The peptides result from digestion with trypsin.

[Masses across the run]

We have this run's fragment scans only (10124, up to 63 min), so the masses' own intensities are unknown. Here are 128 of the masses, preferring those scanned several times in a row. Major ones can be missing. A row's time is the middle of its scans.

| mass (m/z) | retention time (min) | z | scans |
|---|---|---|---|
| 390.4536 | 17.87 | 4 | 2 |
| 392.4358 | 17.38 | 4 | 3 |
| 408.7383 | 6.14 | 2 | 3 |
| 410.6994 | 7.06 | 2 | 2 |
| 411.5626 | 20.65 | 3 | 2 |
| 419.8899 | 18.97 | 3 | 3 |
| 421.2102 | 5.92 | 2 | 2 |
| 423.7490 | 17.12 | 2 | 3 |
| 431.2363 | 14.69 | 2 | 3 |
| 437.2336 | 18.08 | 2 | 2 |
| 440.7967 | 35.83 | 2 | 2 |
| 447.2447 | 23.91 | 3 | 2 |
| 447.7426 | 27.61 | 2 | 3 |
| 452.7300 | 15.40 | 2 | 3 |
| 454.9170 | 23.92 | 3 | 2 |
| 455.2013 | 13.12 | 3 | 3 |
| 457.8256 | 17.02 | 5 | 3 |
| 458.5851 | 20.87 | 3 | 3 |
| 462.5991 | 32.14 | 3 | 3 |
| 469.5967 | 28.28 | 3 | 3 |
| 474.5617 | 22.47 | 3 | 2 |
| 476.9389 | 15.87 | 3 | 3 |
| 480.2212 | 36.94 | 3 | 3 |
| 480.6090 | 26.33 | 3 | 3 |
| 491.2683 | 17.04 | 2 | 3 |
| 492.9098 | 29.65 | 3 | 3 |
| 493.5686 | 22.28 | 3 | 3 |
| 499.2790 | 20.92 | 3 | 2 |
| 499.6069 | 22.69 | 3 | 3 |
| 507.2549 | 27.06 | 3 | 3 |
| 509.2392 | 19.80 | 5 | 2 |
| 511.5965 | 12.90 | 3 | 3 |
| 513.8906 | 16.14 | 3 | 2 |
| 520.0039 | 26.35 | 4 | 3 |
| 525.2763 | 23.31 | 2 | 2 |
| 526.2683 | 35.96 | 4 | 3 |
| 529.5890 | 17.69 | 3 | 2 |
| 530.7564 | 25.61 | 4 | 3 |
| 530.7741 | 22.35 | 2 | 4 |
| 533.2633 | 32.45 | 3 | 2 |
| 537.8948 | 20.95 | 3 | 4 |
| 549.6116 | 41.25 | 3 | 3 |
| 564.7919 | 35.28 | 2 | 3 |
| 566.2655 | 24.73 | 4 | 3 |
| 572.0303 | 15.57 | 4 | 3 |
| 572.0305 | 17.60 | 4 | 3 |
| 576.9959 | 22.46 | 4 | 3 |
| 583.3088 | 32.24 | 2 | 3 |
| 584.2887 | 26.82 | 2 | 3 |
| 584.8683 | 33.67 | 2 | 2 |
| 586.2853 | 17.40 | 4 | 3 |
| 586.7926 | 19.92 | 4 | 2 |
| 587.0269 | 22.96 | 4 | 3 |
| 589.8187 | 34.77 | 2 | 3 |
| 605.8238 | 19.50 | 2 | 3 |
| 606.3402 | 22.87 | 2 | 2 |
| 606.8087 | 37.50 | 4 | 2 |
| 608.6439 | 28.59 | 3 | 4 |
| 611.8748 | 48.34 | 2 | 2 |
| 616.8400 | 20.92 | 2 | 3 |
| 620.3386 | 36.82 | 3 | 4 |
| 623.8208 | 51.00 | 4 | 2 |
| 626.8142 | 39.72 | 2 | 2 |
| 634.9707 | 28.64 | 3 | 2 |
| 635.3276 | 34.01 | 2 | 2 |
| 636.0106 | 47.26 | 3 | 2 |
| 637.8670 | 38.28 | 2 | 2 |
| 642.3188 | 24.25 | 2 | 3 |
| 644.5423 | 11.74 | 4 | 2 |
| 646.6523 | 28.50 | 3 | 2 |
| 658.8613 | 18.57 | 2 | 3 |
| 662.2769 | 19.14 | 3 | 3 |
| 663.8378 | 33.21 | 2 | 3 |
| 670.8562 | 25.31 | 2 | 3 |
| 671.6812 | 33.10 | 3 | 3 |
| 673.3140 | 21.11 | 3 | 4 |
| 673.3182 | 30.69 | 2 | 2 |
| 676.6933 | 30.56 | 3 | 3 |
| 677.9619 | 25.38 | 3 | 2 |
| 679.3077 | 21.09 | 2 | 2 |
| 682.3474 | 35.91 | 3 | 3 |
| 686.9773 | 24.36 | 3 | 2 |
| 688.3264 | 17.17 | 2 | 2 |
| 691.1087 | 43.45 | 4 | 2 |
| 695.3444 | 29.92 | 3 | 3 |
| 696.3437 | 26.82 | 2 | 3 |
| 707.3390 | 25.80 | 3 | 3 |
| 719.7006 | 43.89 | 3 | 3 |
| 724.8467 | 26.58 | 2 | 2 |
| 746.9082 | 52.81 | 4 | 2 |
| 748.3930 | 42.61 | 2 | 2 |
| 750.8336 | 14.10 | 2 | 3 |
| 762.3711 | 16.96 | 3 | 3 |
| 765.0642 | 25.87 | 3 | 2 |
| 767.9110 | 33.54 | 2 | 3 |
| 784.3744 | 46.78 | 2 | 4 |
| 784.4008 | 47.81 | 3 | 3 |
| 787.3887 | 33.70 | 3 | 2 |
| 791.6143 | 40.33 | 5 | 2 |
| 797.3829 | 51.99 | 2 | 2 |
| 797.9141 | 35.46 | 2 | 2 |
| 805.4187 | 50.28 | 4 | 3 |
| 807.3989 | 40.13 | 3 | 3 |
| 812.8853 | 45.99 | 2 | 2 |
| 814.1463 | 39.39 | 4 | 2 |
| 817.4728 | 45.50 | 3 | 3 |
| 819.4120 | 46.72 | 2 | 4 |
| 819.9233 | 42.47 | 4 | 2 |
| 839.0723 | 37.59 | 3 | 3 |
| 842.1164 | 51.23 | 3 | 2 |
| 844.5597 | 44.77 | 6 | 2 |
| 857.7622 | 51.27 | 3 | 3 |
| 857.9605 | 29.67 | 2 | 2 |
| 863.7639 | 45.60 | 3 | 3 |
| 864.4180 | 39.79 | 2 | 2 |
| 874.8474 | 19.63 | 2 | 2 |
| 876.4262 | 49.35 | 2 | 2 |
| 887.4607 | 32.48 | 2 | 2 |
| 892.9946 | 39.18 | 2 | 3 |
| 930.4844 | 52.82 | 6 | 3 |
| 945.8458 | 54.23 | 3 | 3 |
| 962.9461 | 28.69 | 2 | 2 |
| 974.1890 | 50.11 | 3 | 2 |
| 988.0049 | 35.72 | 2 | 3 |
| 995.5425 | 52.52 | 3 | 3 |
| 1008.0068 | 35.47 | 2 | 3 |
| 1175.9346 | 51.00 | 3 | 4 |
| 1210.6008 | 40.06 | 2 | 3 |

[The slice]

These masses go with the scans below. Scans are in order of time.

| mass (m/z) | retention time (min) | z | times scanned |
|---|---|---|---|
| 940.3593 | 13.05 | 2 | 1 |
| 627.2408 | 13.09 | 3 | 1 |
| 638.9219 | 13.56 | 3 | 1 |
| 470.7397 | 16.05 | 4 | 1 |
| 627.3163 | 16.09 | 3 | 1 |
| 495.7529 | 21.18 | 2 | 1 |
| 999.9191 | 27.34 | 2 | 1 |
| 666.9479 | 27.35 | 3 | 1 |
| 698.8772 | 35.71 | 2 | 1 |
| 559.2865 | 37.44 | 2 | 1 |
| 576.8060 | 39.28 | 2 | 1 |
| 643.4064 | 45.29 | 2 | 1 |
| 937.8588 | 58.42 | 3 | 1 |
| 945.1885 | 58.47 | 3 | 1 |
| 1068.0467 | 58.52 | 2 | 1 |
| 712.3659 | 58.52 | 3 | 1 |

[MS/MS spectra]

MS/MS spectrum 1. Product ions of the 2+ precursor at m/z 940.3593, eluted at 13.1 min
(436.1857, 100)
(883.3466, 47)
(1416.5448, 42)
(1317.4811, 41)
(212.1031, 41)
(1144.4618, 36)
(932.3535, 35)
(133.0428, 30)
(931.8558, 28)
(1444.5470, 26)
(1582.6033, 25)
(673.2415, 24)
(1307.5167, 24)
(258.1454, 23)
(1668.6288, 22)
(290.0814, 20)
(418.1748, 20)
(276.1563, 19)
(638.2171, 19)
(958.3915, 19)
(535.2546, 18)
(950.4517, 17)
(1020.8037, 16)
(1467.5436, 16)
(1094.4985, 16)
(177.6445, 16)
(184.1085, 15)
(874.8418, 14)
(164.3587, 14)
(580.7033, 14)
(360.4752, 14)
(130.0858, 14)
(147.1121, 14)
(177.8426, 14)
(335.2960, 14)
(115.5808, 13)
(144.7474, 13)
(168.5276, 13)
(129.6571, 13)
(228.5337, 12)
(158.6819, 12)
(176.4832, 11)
Annotation:
| m/z | ion |
|---|---|
| 147.1121 | y1 |
| 276.1563 | y2 |
| 436.1857 | y3 |
| 535.2546 | y4 |
| 958.3915 | y8 |
| 1144.4618 | y10 |
| 1307.5167 | y11 |
| 1467.5436 | y12 |
| 1668.6288 | y14 |
| 883.3466 | y15++ |
| 212.1031 | b2 |
| 1444.5470 | b13 |
| 130.0858 | y1-NH3 |
| 258.1454 | y2-H2O |
| 418.1748 | y3-H2O |
| 874.8418 | y15-NH3++ |
| 184.1085 | a2 |
| 1416.5448 | a13 |
| 931.8558 | parent-NH3++ |
| 290.0814 | internal C[Carbamidomethyl]E |
| 133.0428 | imm(C(cam)) |
| 932.3535 | parent-NH3++ iso1 |
Candidates: {"NPSNC[Carbamidomethyl]YGEESNAVC[Carbamidomethyl]EK, carrying a sodium ion in place of a proton (+21.982 Da) at an undetermined site": "high, 90%"}

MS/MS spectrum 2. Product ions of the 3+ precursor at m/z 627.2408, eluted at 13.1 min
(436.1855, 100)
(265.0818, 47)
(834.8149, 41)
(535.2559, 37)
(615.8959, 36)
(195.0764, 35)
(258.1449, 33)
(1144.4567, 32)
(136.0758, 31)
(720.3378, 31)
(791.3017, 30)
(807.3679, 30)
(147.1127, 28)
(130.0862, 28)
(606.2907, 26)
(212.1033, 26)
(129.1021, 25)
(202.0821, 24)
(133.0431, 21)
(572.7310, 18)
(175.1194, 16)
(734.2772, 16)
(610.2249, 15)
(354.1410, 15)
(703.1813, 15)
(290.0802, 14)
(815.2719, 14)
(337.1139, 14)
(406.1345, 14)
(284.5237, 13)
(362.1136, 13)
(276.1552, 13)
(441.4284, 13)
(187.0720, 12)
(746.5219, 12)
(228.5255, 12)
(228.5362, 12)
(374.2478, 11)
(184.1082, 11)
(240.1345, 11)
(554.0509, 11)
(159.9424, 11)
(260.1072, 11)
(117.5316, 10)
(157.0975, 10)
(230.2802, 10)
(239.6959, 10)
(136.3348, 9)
The same neutral mass as scan 1, in a different charge state and at about the same time. A modification may sit on another residue here, which would move the fragments between the two sites. The peaks in common include scan 1's b2, y1, y2, y3, y4 and y10.
Annotation:
| m/z | ion |
|---|---|
| 147.1127 | y1 |
| 276.1552 | y2 |
| 436.1855 | y3 |
| 535.2559 | y4 |
| 606.2907 | y5 |
| 720.3378 | y6 |
| 807.3679 | y7 |
| 1144.4567 | y10 |
| 572.7310 | y10++ |
| 734.2772 | y12++ |
| 791.3017 | y13++ |
| 834.8149 | y14++ |
| 212.1033 | b2 |
| 129.1021 | y1-H2O |
| 130.0862 | y1-NH3 |
| 258.1449 | y2-H2O |
| 195.0764 | b2-NH3 |
| 184.1082 | a2 |
| 202.0821 | internal SN |
| 260.1072 | internal VC[Carbamidomethyl] |
| 290.0802 | internal C[Carbamidomethyl]E |
| 362.1136 | internal SNC[Carbamidomethyl] |
| 133.0431 | imm(C(cam)) |
| 136.0758 | imm(Y) |
Candidates: {"NPSNC[Carbamidomethyl]YGEESNAVC[Carbamidomethyl]EK with a sodium ion in place of a proton (+21.982 Da) (unlocalised)": "high, 90%"}

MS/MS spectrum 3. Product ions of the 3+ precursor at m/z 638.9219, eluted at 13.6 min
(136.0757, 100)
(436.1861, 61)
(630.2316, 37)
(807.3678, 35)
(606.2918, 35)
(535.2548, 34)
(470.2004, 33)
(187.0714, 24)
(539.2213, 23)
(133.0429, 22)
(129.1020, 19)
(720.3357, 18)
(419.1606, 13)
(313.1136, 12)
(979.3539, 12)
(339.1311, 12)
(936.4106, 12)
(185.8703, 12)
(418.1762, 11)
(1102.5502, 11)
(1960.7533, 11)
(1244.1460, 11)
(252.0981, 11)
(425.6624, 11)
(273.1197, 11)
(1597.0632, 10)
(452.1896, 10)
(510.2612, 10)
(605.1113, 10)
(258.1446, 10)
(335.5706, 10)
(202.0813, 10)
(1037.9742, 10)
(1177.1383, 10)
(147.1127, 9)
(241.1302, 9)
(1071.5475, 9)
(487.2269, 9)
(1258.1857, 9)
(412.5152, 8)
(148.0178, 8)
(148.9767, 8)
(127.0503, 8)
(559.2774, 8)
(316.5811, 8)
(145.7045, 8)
Relative to scan 1, this peptide measures about 35.04 Da heavier. Recurring here: scan 1's y1, y3 and y4.
Annotation:
| m/z | ion |
|---|---|
| 147.1127 | y1 |
| 436.1861 | y3 |
| 535.2548 | y4 |
| 606.2918 | y5 |
| 720.3357 | y6 |
| 807.3678 | y7 |
| 936.4106 | y8 |
| 470.2004 | b4 |
| 630.2316 | b5 |
| 979.3539 | b8 |
| 129.1020 | y1-H2O |
| 258.1446 | y2-H2O |
| 418.1762 | y3-H2O |
| 419.1606 | y3-NH3 |
| 252.0981 | b2-NH3 |
| 339.1311 | b3-NH3 |
| 452.1896 | b4-H2O |
| 241.1302 | a2 |
| 187.0714 | internal GE |
| 202.0813 | internal SN |
| 273.1197 | internal SNA |
| 133.0429 | imm(C(cam)) |
| 136.0757 | imm(Y) |
Candidates: {"[Carbamidomethyl]-NPSNC[Carbamidomethyl]YGEESNAVC[Carbamidomethyl]EK": "moderate, 75%"}

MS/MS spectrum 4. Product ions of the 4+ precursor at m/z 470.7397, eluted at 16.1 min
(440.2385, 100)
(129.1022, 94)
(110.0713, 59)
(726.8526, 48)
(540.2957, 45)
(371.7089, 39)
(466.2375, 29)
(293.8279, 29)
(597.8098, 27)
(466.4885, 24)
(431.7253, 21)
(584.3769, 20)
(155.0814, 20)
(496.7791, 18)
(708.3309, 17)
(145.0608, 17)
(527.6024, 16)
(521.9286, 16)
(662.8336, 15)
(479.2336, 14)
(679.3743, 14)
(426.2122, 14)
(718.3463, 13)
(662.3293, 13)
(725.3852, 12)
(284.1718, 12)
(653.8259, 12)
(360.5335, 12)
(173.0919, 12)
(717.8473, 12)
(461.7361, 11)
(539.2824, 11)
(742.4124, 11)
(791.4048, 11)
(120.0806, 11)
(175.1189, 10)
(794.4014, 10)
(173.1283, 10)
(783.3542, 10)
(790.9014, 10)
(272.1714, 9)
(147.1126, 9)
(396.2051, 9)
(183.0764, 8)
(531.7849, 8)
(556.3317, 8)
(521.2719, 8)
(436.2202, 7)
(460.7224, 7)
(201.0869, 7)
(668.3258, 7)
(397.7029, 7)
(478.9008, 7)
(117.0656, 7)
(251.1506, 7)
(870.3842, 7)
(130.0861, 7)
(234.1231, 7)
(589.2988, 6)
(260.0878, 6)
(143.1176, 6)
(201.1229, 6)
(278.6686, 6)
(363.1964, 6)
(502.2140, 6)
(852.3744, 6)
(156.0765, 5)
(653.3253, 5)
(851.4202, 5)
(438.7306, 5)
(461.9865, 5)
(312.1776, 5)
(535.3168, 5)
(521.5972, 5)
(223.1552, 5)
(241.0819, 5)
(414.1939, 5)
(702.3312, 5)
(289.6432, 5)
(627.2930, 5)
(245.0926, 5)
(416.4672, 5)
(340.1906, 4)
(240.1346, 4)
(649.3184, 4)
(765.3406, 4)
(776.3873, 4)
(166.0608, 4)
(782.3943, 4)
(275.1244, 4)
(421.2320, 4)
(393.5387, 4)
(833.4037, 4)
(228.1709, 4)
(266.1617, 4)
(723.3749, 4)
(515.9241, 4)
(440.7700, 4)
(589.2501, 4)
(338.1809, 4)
Annotation:
| m/z | ion |
|---|---|
| 175.1189 | y1 |
| 272.1714 | y2 |
| 556.3317 | y4 |
| 278.6686 | y4++ |
| 742.4124 | y5 |
| 371.7089 | y5++ |
| 440.2385 | y6++ |
| 293.8279 | y6+++ |
| 496.7791 | y7++ |
| 540.2957 | y8++ |
| 360.5335 | y8+++ |
| 597.8098 | y9++ |
| 662.3293 | y10++ |
| 790.9014 | y12++ |
| 527.6024 | y12+++ |
| 201.0869 | b2 |
| 725.3852 | y5-NH3 |
| 363.1964 | y5-NH3++ |
| 431.7253 | y6-NH3++ |
| 531.7849 | y8-NH3++ |
| 589.2988 | y9-NH3++ |
| 653.3253 | y10-H2O++ |
| 718.3463 | y11-NH3++ |
| 183.0764 | b2-H2O |
| 539.2824 | b5-H2O |
| 668.3258 | b6-H2O |
| 783.3542 | b7-H2O |
| 870.3842 | b8-H2O |
| 173.0919 | a2 |
| 466.2375 | parent-H2O++++ |
| 466.4885 | parent-NH3++++ |
| 173.1283 | internal SI-CO |
| 201.1229 | internal SI |
| 223.1552 | internal IH-CO |
| 228.1709 | internal VK |
| 251.1506 | internal IH |
| 338.1809 | internal SIH |
| 502.2140 | internal KEED |
| 110.0713 | imm(H) |
| 662.8336 | y10++ iso1 |
| 791.4048 | y12++ iso1 |
Candidates: {"EAVKEEDSIHWQRPR": "very high, 99%"}

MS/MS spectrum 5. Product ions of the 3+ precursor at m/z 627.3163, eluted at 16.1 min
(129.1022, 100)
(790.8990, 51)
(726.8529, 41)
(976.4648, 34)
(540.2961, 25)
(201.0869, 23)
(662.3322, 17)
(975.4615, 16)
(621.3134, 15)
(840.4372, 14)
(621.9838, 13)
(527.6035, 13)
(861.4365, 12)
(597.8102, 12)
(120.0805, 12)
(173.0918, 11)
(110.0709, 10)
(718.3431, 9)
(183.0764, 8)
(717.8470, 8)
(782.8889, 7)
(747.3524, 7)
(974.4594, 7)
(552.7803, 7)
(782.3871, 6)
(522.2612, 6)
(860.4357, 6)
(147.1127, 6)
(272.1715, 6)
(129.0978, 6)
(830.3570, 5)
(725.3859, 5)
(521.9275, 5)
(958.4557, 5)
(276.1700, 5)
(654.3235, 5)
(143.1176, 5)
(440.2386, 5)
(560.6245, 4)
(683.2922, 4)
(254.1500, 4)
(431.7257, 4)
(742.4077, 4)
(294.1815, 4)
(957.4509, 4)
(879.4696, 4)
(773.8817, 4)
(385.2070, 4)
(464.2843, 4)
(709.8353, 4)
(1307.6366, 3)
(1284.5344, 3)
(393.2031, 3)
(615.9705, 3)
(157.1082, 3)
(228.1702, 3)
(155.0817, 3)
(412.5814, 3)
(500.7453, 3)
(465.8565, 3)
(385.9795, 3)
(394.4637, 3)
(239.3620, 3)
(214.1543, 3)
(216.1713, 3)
The same neutral mass as scan 4, in a different charge state and at about the same time. The peaks in common include scan 4's y2, y5, y6++, y8++, y9++, y10++, y12++ and y12+++.
Annotation:
| m/z | ion |
|---|---|
| 272.1715 | y2 |
| 742.4077 | y5 |
| 879.4696 | y6 |
| 440.2386 | y6++ |
| 540.2961 | y8++ |
| 597.8102 | y9++ |
| 662.3322 | y10++ |
| 790.8990 | y12++ |
| 527.6035 | y12+++ |
| 840.4372 | y13++ |
| 560.6245 | y13+++ |
| 201.0869 | b2 |
| 157.1082 | y1-H2O |
| 725.3859 | y5-NH3 |
| 431.7257 | y6-NH3++ |
| 718.3431 | y11-NH3++ |
| 782.3871 | y12-NH3++ |
| 183.0764 | b2-H2O |
| 173.0918 | a2 |
| 621.3134 | parent-H2O+++ |
| 228.1702 | internal VK |
| 110.0709 | imm(H) |
| 782.8889 | y12-NH3++ iso1 |
Candidates: {"EAVKEEDSIHWQRPR": "very high, 99%"}

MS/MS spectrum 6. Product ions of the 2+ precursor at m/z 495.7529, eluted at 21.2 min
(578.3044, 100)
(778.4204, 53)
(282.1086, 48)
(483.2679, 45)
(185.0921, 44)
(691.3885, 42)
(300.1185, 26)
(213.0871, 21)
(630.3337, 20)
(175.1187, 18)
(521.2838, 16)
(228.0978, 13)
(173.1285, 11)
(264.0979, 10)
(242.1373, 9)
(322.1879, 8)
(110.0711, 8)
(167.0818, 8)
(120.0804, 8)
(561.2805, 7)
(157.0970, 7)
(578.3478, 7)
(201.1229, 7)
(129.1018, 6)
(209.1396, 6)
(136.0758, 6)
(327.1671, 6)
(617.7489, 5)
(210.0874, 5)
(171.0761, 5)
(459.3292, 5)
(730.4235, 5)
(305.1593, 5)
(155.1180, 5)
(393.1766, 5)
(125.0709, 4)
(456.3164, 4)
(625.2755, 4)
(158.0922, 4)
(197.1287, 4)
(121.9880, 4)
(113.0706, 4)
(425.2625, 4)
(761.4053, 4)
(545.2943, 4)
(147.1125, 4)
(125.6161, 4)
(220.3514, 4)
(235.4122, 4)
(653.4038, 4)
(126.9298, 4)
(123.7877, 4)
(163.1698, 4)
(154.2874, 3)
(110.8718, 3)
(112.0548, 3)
Annotation:
| m/z | ion |
|---|---|
| 175.1187 | y1 |
| 322.1879 | y2 |
| 521.2838 | y4 |
| 578.3044 | y5 |
| 691.3885 | y6 |
| 778.4204 | y7 |
| 213.0871 | b2 |
| 300.1185 | b3 |
| 158.0922 | y1-NH3 |
| 305.1593 | y2-NH3 |
| 561.2805 | y5-NH3 |
| 282.1086 | b3-H2O |
| 185.0921 | a2 |
| 173.1285 | internal SL-CO |
| 201.1229 | internal SL |
| 120.0804 | imm(F) |
Candidates: {"DPSLGAQFR": "very high, 99%"}

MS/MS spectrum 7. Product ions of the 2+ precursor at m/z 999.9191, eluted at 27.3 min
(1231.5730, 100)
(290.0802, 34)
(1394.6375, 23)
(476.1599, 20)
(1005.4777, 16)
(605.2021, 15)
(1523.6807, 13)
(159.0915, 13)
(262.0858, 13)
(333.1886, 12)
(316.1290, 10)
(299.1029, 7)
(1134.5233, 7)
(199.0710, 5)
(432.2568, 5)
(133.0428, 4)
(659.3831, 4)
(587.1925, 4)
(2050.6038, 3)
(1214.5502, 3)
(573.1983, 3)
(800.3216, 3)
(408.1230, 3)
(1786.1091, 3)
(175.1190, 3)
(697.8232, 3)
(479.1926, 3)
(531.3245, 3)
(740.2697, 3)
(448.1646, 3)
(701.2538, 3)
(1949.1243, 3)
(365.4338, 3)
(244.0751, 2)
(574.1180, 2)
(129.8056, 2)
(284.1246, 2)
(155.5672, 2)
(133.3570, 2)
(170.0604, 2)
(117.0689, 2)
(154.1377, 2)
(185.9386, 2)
Annotation:
| m/z | ion |
|---|---|
| 175.1190 | y1 |
| 333.1886 | y3 |
| 432.2568 | y4 |
| 531.3245 | y5 |
| 659.3831 | y6 |
| 1005.4777 | y9 |
| 1134.5233 | y10 |
| 1231.5730 | y11 |
| 1394.6375 | y12 |
| 697.8232 | y12++ |
| 1523.6807 | y13 |
| 290.0802 | b2 |
| 476.1599 | b3 |
| 605.2021 | b4 |
| 1214.5502 | y11-NH3 |
| 587.1925 | b4-H2O |
| 133.0428 | a1 |
| 262.0858 | a2 |
| 448.1646 | a3 |
| 284.1246 | internal PEG |
| 316.1290 | internal EW |
| 479.1926 | internal WEY |
| 573.1983 | internal PEGC[Carbamidomethyl]E |
| 701.2538 | internal PEGC[Carbamidomethyl]EQ |
| 159.0915 | imm(W) |
Candidates: {"C[Carbamidomethyl]EWEYPEGC[Carbamidomethyl]EQVVTGR": "very high, 99%"}

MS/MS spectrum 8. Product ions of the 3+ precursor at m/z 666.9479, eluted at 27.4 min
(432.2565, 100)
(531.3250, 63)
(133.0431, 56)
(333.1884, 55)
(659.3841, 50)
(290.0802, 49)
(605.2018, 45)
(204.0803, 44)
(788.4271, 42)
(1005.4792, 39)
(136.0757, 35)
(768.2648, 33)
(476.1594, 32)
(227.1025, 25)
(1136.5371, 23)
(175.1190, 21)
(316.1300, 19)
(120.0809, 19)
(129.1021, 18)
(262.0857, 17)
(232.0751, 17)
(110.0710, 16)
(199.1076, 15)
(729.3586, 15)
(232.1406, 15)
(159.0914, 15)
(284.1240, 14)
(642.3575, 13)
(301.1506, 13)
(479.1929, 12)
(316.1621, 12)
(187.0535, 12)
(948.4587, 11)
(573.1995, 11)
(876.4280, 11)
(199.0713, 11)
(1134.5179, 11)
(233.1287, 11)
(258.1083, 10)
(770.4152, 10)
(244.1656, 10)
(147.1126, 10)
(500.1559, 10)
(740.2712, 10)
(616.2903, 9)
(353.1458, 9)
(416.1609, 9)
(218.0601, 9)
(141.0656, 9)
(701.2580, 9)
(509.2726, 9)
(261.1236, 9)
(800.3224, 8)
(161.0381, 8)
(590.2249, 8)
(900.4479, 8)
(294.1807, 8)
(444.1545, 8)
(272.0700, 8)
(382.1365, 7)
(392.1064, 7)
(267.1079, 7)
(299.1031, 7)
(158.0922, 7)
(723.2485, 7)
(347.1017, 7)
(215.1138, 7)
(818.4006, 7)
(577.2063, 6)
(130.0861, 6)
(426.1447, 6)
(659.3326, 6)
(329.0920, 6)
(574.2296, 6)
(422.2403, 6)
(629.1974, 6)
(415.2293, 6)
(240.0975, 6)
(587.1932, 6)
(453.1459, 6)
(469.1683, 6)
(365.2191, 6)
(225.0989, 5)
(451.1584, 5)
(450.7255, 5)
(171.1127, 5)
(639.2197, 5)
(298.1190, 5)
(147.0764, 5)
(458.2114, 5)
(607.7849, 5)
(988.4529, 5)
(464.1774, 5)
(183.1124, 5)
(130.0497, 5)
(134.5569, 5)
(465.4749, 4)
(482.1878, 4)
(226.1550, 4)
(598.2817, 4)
The same neutral mass as scan 7, in a different charge state and at about the same time. The peaks in common include scan 7's b4, y1, y3, y4, y5, y6, y9 and y10.
Annotation:
| m/z | ion |
|---|---|
| 175.1190 | y1 |
| 232.1406 | y2 |
| 333.1884 | y3 |
| 432.2565 | y4 |
| 531.3250 | y5 |
| 659.3841 | y6 |
| 788.4271 | y7 |
| 948.4587 | y8 |
| 1005.4792 | y9 |
| 1134.5179 | y10 |
| 616.2903 | y11++ |
| 290.0802 | b2 |
| 476.1594 | b3 |
| 605.2018 | b4 |
| 768.2648 | b5 |
| 158.0922 | y1-NH3 |
| 215.1138 | y2-NH3 |
| 316.1621 | y3-NH3 |
| 415.2293 | y4-NH3 |
| 642.3575 | y6-NH3 |
| 770.4152 | y7-H2O |
| 988.4529 | y9-NH3 |
| 272.0700 | b2-H2O |
| 587.1932 | b4-H2O |
| 133.0431 | a1 |
| 262.0857 | a2 |
| 577.2063 | a4 |
| 740.2712 | a5 |
| 199.1076 | internal PE-CO |
| 218.0601 | internal GC[Carbamidomethyl] |
| 227.1025 | internal PE |
| 233.1287 | internal YP-CO |
| 240.0975 | internal EQ-H2O |
| 258.1083 | internal EQ |
| 261.1236 | internal YP |
| 284.1240 | internal PEG |
| 298.1190 | internal EW-H2O |
| 316.1300 | internal EW |
| 329.0920 | internal EGC[Carbamidomethyl]-H2O |
| 347.1017 | internal EGC[Carbamidomethyl] |
| 444.1545 | internal PEGC[Carbamidomethyl] |
| 479.1929 | internal WEY |
| 573.1995 | internal PEGC[Carbamidomethyl]E |
| 701.2580 | internal PEGC[Carbamidomethyl]EQ |
| 136.0757 | imm(Y) |
| 159.0914 | imm(W) |
Candidates: {"C[Carbamidomethyl]EWEYPEGC[Carbamidomethyl]EQVVTGR": "very high, 99%"}

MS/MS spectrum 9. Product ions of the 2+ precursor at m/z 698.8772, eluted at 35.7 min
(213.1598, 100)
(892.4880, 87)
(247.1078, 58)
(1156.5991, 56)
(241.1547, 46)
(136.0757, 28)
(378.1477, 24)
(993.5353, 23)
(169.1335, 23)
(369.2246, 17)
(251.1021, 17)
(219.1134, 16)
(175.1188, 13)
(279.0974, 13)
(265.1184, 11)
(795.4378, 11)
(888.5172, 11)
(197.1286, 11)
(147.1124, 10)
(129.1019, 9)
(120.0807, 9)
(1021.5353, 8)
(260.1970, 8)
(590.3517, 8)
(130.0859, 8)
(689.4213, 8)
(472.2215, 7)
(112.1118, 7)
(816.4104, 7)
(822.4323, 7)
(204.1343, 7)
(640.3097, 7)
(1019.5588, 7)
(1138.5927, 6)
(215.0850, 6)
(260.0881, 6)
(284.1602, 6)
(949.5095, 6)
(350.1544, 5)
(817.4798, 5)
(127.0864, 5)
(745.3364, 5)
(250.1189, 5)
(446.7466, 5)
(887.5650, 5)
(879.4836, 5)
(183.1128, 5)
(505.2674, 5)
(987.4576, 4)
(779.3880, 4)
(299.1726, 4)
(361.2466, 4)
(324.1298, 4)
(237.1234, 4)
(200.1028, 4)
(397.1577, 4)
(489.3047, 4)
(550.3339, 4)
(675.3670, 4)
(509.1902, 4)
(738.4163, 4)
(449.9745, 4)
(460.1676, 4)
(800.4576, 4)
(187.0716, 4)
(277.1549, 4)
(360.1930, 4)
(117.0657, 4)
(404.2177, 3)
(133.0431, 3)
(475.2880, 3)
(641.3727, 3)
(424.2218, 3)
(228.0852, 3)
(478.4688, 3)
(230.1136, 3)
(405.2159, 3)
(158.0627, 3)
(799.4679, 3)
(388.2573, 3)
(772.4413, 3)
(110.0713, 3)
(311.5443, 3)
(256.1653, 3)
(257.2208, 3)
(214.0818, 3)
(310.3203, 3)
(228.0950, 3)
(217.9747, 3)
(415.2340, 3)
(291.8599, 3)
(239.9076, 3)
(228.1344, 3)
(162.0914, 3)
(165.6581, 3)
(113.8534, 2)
Annotation:
| m/z | ion |
|---|---|
| 175.1188 | y1 |
| 550.3339 | y4 |
| 738.4163 | y6 |
| 795.4378 | y7 |
| 892.4880 | y8 |
| 446.7466 | y8++ |
| 993.5353 | y9 |
| 1156.5991 | y10 |
| 241.1547 | b2 |
| 404.2177 | b3 |
| 505.2674 | b4 |
| 1138.5927 | y10-H2O |
| 213.1598 | a2 |
| 237.1234 | internal YT-CO |
| 247.1078 | internal YT-H2O |
| 265.1184 | internal YT |
| 277.1549 | internal IY |
| 136.0757 | imm(Y) |
Candidates: {"[Delta:H(2)C(2)]-TIYTPGSTVLYR": "moderate, 65%"}

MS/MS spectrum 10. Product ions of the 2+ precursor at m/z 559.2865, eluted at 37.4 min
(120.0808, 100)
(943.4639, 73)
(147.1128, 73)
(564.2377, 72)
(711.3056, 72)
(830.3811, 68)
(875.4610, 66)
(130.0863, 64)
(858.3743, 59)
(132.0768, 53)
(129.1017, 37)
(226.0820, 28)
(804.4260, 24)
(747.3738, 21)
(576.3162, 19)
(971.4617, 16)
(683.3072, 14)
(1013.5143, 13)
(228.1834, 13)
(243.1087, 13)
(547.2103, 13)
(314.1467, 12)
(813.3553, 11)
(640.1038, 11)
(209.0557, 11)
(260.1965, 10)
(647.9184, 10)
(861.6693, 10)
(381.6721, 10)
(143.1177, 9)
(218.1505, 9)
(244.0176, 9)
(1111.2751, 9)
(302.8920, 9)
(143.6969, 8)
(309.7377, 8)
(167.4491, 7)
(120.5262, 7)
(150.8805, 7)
Annotation:
| m/z | ion |
|---|---|
| 147.1128 | y1 |
| 260.1965 | y2 |
| 804.4260 | y6 |
| 875.4610 | y7 |
| 243.1087 | b2 |
| 314.1467 | b3 |
| 564.2377 | b5 |
| 711.3056 | b6 |
| 858.3743 | b7 |
| 971.4617 | b8 |
| 129.1017 | y1-H2O |
| 130.0863 | y1-NH3 |
| 226.0820 | b2-NH3 |
| 547.2103 | b5-NH3 |
| 683.3072 | a6 |
| 830.3811 | a7 |
| 943.4639 | a8 |
| 120.0808 | imm(F) |
Candidates: {"NQALDFFIK with a sodium ion in place of a proton (+21.982 Da); the site is not settled": "high, 90%"}

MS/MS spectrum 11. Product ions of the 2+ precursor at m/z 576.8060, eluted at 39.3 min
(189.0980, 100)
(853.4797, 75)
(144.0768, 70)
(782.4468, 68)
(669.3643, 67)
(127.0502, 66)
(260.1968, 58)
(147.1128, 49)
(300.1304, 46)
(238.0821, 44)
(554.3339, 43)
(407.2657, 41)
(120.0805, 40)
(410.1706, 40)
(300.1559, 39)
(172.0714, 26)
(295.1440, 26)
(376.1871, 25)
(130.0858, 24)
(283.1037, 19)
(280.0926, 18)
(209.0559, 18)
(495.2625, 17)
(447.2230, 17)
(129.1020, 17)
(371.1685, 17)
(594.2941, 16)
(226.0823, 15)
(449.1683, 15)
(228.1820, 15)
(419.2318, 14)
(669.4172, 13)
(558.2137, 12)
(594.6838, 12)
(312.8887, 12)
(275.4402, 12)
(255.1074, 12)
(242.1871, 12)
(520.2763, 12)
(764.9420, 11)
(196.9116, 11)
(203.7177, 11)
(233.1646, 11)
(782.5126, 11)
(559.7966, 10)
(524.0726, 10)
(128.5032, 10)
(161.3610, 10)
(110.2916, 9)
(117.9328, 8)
Annotation:
| m/z | ion |
|---|---|
| 147.1128 | y1 |
| 260.1968 | y2 |
| 407.2657 | y3 |
| 554.3339 | y4 |
| 669.3643 | y5 |
| 782.4468 | y6 |
| 853.4797 | y7 |
| 172.0714 | b1 |
| 300.1304 | b2 |
| 371.1685 | b3 |
| 129.1020 | y1-H2O |
| 130.0858 | y1-NH3 |
| 242.1871 | y2-H2O |
| 283.1037 | b2-NH3 |
| 144.0768 | a1 |
| 295.1440 | internal FF |
| 300.1559 | internal ALD |
| 376.1871 | internal LDF |
| 410.1706 | internal DFF |
| 447.2230 | internal ALDF |
| 120.0805 | imm(F) |
Candidates: {"[Carbamidomethyl]-NQALDFFIK": "high, 90%"}

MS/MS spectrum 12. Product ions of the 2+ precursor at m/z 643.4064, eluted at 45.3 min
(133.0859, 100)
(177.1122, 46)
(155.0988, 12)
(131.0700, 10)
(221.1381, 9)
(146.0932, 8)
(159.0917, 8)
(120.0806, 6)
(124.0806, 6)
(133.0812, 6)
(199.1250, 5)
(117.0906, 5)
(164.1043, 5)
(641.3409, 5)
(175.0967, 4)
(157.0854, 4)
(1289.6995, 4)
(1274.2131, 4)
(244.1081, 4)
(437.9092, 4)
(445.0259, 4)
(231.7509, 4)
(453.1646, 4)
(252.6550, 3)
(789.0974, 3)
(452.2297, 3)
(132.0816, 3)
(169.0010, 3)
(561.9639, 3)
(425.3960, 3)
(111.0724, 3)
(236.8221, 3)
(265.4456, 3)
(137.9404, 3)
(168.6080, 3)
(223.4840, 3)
Annotation: none
Candidates: no reliable match

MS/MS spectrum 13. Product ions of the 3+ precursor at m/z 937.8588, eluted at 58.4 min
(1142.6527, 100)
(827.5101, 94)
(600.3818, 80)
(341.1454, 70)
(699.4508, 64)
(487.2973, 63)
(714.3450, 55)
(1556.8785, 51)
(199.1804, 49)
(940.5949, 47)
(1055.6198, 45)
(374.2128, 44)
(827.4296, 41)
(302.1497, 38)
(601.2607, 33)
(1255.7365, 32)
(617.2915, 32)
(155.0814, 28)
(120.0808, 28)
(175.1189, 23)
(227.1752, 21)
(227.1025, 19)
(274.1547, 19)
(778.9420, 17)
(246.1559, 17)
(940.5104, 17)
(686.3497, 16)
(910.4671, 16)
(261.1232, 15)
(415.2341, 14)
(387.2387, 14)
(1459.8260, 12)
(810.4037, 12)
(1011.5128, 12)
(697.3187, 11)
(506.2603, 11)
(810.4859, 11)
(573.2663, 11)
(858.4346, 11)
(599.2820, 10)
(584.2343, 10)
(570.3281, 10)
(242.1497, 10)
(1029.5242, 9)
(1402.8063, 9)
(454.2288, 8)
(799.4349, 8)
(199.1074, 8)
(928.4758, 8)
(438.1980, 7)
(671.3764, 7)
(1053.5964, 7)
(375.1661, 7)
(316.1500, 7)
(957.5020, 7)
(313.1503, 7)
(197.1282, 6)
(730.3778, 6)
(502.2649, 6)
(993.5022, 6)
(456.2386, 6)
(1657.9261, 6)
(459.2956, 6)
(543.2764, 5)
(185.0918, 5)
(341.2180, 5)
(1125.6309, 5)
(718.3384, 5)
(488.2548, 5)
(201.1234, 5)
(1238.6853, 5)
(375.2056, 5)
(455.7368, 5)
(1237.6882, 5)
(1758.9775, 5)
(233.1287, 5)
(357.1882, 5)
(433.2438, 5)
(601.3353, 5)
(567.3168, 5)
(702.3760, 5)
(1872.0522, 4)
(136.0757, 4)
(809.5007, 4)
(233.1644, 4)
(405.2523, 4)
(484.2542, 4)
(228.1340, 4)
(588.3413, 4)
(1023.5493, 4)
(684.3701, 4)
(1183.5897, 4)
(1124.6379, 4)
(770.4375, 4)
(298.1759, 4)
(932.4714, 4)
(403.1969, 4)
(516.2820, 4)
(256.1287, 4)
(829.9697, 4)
Annotation:
| m/z | ion |
|---|---|
| 175.1189 | y1 |
| 246.1559 | y2 |
| 374.2128 | y3 |
| 487.2973 | y4 |
| 600.3818 | y5 |
| 699.4508 | y6 |
| 827.5101 | y7 |
| 940.5949 | y8 |
| 1055.6198 | y9 |
| 1142.6527 | y10 |
| 1255.7365 | y11 |
| 1402.8063 | y12 |
| 1459.8260 | y13 |
| 1556.8785 | y14 |
| 778.9420 | y14++ |
| 1657.9261 | y15 |
| 1758.9775 | y16 |
| 1872.0522 | y17 |
| 227.1752 | b2 |
| 567.3168 | b5 |
| 827.4296 | b7 |
| 940.5104 | b8 |
| 1053.5964 | b9 |
| 357.1882 | y3-NH3 |
| 810.4859 | y7-NH3 |
| 1124.6379 | y10-H2O |
| 1125.6309 | y10-NH3 |
| 810.4037 | b7-NH3 |
| 1237.6882 | b11-H2O |
| 199.1804 | a2 |
| 799.4349 | a7 |
| 155.0814 | internal PG |
| 199.1074 | internal TP |
| 201.1234 | internal LS |
| 227.1025 | internal PE |
| 228.1340 | internal QV |
| 233.1287 | internal PY-CO |
| 242.1497 | internal IQ |
| 256.1287 | internal TPG |
| 261.1232 | internal PY |
| 302.1497 | internal PGF |
| 316.1500 | internal LSD |
| 341.1454 | internal PEN |
| 341.2180 | internal IQV |
| 375.1661 | internal NPY |
| 403.1969 | internal TPGF |
| 415.2341 | internal PGFL |
| 438.1980 | internal PENP |
| 454.2288 | internal IPEN |
| 502.2649 | internal PGFLS |
| 588.3413 | internal PYILT |
| 601.2607 | internal PENPY |
| 617.2915 | internal PGFLSD |
| 714.3450 | internal PENPYI |
| 120.0808 | imm(F) |
| 136.0757 | imm(Y) |
| 1238.6853 | b11-H2O iso1 |
Candidates: {"IIPENPYILTTPGFLSDIQVIIQAR": "very high, 99%"}

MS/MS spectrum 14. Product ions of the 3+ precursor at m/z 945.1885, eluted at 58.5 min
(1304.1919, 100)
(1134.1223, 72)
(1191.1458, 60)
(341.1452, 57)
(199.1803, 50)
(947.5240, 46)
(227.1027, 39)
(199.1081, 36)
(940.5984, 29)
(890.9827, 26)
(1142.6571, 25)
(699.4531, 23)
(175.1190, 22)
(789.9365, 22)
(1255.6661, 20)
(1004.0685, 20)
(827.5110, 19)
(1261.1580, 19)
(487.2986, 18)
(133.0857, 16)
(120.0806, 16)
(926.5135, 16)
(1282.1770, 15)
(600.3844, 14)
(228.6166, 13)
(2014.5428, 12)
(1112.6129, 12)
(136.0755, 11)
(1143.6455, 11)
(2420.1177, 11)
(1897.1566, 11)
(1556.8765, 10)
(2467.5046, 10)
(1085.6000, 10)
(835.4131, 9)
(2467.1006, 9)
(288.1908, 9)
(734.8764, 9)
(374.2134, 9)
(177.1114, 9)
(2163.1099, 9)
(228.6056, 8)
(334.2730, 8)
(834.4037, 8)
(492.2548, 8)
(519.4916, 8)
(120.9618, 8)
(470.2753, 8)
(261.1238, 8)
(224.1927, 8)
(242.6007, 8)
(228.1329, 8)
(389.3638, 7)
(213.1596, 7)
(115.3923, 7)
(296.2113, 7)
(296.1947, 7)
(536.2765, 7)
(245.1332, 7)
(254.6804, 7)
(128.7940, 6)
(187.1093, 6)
Compared with scan 13, the neutral mass is about 21.99 Da heavier. Recurring here: scan 13's y1, y3, y4, y5, y6, y7 and y8. Moved by the same mass, divided by the ion's charge: that scan's y14++ to 789.9365.
Annotation:
| m/z | ion |
|---|---|
| 175.1190 | y1 |
| 374.2134 | y3 |
| 487.2986 | y4 |
| 600.3844 | y5 |
| 699.4531 | y6 |
| 827.5110 | y7 |
| 940.5984 | y8 |
| 789.9365 | y14++ |
| 890.9827 | y16++ |
| 947.5240 | y17++ |
| 1004.0685 | y18++ |
| 1085.6000 | y19++ |
| 1134.1223 | y20++ |
| 1191.1458 | y21++ |
| 1255.6661 | y22++ |
| 1304.1919 | y23++ |
| 470.2753 | y4-NH3 |
| 199.1803 | a2 |
| 199.1081 | internal TP |
| 213.1596 | internal VI |
| 227.1027 | internal PE |
| 228.1329 | internal QV |
| 261.1238 | internal PY |
| 341.1452 | internal PEN |
| 120.0806 | imm(F) |
| 136.0755 | imm(Y) |
Candidates: {"IIPENPYILTTPGFLSDIQVIIQAR with a sodium ion in place of a proton (+21.982 Da) (unlocalised)": "high, 90%"}

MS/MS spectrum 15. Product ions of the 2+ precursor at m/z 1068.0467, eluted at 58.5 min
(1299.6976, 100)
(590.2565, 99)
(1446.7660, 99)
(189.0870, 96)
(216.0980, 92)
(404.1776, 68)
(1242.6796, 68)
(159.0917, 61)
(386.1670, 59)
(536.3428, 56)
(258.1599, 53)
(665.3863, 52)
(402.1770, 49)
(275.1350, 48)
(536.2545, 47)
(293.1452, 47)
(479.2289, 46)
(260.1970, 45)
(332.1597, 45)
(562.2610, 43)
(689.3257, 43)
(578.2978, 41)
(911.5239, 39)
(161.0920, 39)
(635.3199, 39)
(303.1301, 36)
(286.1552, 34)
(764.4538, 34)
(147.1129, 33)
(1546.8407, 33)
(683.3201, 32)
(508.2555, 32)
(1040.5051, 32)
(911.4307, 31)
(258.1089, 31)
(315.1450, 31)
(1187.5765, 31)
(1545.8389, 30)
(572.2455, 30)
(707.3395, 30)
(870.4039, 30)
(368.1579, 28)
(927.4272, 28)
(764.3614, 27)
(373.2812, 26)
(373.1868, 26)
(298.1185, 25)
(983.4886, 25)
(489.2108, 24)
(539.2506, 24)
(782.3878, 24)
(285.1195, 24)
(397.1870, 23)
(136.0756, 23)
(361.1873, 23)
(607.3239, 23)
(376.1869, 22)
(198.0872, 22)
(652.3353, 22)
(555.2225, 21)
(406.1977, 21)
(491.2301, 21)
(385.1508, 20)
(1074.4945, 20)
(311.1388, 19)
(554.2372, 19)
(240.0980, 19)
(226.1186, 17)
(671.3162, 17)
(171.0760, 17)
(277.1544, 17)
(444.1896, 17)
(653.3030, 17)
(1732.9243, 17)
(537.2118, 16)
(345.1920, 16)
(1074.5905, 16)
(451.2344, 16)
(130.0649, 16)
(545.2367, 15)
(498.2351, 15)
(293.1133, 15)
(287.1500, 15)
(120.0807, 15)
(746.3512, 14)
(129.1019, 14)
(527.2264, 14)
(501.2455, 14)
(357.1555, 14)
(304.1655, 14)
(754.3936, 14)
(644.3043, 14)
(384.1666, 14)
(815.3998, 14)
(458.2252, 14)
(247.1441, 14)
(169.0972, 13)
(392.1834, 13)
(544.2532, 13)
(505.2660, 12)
Annotation:
| m/z | ion |
|---|---|
| 147.1129 | y1 |
| 260.1970 | y2 |
| 373.2812 | y3 |
| 536.3428 | y4 |
| 665.3863 | y5 |
| 764.4538 | y6 |
| 911.5239 | y7 |
| 1074.5905 | y8 |
| 1242.6796 | y10 |
| 1299.6976 | y11 |
| 1446.7660 | y12 |
| 1545.8389 | y13 |
| 189.0870 | b2 |
| 404.1776 | b4 |
| 590.2565 | b5 |
| 689.3257 | b6 |
| 129.1019 | y1-H2O |
| 171.0760 | b2-H2O |
| 258.1089 | b3-H2O |
| 386.1670 | b4-H2O |
| 572.2455 | b5-H2O |
| 671.3162 | b6-H2O |
| 161.0920 | a2 |
| 562.2610 | a5 |
| 226.1186 | internal GPA |
| 285.1195 | internal SSQ-H2O |
| 303.1301 | internal SSQ |
| 304.1655 | internal VFG |
| 332.1597 | internal PAY |
| 373.1868 | internal FGPA |
| 376.1869 | internal FVE |
| 384.1666 | internal SQW-H2O |
| 392.1834 | internal VEY |
| 402.1770 | internal SQW |
| 406.1977 | internal EYL |
| 479.2289 | internal PAYF |
| 489.2108 | internal SSQW |
| 501.2455 | internal SQWV |
| 505.2660 | internal VEYL |
| 539.2506 | internal YFVE |
| 578.2978 | internal PAYFV |
| 707.3395 | internal PAYFVE |
| 120.0807 | imm(F) |
| 136.0756 | imm(Y) |
| 159.0917 | imm(W) |
| 1546.8407 | y13 iso1 |
Candidates: {"TSSQWVFGPAYFVEYLIK": "very high, 99%"}

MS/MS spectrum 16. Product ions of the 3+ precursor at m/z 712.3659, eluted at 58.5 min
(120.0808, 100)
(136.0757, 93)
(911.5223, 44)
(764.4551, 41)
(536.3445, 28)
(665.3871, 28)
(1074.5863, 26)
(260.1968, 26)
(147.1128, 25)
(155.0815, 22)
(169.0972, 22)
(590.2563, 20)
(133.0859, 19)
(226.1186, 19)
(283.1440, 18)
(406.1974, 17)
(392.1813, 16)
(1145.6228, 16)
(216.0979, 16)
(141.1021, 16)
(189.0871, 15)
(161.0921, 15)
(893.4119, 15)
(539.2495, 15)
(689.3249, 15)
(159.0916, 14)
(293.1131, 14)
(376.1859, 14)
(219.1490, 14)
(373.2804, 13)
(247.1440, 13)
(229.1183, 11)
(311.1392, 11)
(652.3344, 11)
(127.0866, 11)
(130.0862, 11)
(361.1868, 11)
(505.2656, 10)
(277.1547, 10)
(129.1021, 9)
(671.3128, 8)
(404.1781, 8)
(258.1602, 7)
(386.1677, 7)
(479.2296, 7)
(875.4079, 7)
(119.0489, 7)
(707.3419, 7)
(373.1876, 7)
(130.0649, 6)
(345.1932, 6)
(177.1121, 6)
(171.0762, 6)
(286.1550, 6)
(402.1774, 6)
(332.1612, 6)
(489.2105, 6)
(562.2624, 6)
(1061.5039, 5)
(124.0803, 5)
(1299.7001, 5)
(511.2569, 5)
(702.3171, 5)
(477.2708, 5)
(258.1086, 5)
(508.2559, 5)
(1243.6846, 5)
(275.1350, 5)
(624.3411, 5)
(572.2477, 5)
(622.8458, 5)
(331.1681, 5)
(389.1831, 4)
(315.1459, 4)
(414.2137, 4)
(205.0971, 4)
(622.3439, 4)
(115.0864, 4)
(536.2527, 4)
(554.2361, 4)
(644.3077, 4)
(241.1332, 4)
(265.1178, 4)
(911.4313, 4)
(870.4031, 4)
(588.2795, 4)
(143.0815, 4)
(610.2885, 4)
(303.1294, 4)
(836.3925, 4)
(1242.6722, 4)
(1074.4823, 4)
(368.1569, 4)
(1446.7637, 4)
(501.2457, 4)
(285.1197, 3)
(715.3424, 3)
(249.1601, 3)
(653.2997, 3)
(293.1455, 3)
The same neutral mass as scan 15, in a different charge state and at about the same time. The peaks in common include that scan's y4, y5, y6, y7, y8, y10, y11 and y12.
Annotation:
| m/z | ion |
|---|---|
| 147.1128 | y1 |
| 260.1968 | y2 |
| 373.2804 | y3 |
| 536.3445 | y4 |
| 665.3871 | y5 |
| 764.4551 | y6 |
| 911.5223 | y7 |
| 1074.5863 | y8 |
| 1145.6228 | y9 |
| 1242.6722 | y10 |
| 1299.7001 | y11 |
| 1446.7637 | y12 |
| 189.0871 | b2 |
| 404.1781 | b4 |
| 590.2563 | b5 |
| 689.3249 | b6 |
| 836.3925 | b7 |
| 893.4119 | b8 |
| 1061.5039 | b10 |
| 129.1021 | y1-H2O |
| 130.0862 | y1-NH3 |
| 171.0762 | b2-H2O |
| 258.1086 | b3-H2O |
| 386.1677 | b4-H2O |
| 572.2477 | b5-H2O |
| 671.3128 | b6-H2O |
| 875.4079 | b8-H2O |
| 161.0921 | a2 |
| 562.2624 | a5 |
| 127.0866 | internal GP-CO |
| 141.1021 | internal PA-CO |
| 155.0815 | internal GP |
| 169.0972 | internal PA |
| 205.0971 | internal FG |
| 216.0979 | internal SQ |
| 219.1490 | internal VF-CO |
| 226.1186 | internal GPA |
| 229.1183 | internal VE |
| 247.1440 | internal VF |
| 249.1601 | internal YL-CO |
| 258.1602 | internal WV-CO |
| 265.1178 | internal EY-CO |
| 277.1547 | internal YL |
| 283.1440 | internal YF-CO |
| 285.1197 | internal SSQ-H2O |
| 286.1550 | internal WV |
| 293.1131 | internal EY |
| 303.1294 | internal SSQ |
| 311.1392 | internal YF |
| 315.1459 | internal QW |
| 332.1612 | internal PAY |
| 373.1876 | internal FGPA |
| 376.1859 | internal FVE |
| 389.1831 | internal GPAY |
| 392.1813 | internal VEY |
| 402.1774 | internal SQW |
| 406.1974 | internal EYL |
| 414.2137 | internal QWV |
| 479.2296 | internal PAYF |
| 489.2105 | internal SSQW |
| 501.2457 | internal SQWV |
| 505.2656 | internal VEYL |
| 539.2495 | internal YFVE |
| 707.3419 | internal PAYFVE |
| 120.0808 | imm(F) |
| 136.0757 | imm(Y) |
| 159.0916 | imm(W) |
| 1243.6846 | y10 iso1 |
Candidates: {"TSSQWVFGPAYFVEYLIK": "very high, 99%"}

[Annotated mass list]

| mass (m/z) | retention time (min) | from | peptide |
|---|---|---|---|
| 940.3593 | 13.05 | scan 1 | NPSNC[Carbamidomethyl]YGEESNAVC[Carbamidomethyl]EK plus a sodium ion in place of a proton (+21.982 Da), site not determined |
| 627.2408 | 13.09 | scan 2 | NPSNC[Carbamidomethyl]YGEESNAVC[Carbamidomethyl]EK with a sodium ion in place of a proton (+21.982 Da) (unlocalised) |
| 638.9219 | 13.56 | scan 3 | [Carbamidomethyl]-NPSNC[Carbamidomethyl]YGEESNAVC[Carbamidomethyl]EK (uncertain) |
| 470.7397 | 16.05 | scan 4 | EAVKEEDSIHWQRPR |
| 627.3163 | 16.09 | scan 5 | EAVKEEDSIHWQRPR |
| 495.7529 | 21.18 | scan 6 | DPSLGAQFR |
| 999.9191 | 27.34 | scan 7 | C[Carbamidomethyl]EWEYPEGC[Carbamidomethyl]EQVVTGR |
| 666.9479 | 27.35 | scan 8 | C[Carbamidomethyl]EWEYPEGC[Carbamidomethyl]EQVVTGR |
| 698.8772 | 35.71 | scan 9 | [Delta:H(2)C(2)]-TIYTPGSTVLYR (uncertain) |
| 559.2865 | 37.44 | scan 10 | NQALDFFIK plus a sodium ion in place of a proton (+21.982 Da), site not determined |
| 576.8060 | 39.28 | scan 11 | [Carbamidomethyl]-NQALDFFIK |
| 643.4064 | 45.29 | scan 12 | no label |
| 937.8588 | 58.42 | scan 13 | IIPENPYILTTPGFLSDIQVIIQAR |
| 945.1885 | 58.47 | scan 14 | IIPENPYILTTPGFLSDIQVIIQAR, carrying a sodium ion in place of a proton (+21.982 Da) at an undetermined site |
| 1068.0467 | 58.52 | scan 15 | TSSQWVFGPAYFVEYLIK |
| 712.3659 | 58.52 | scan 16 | TSSQWVFGPAYFVEYLIK |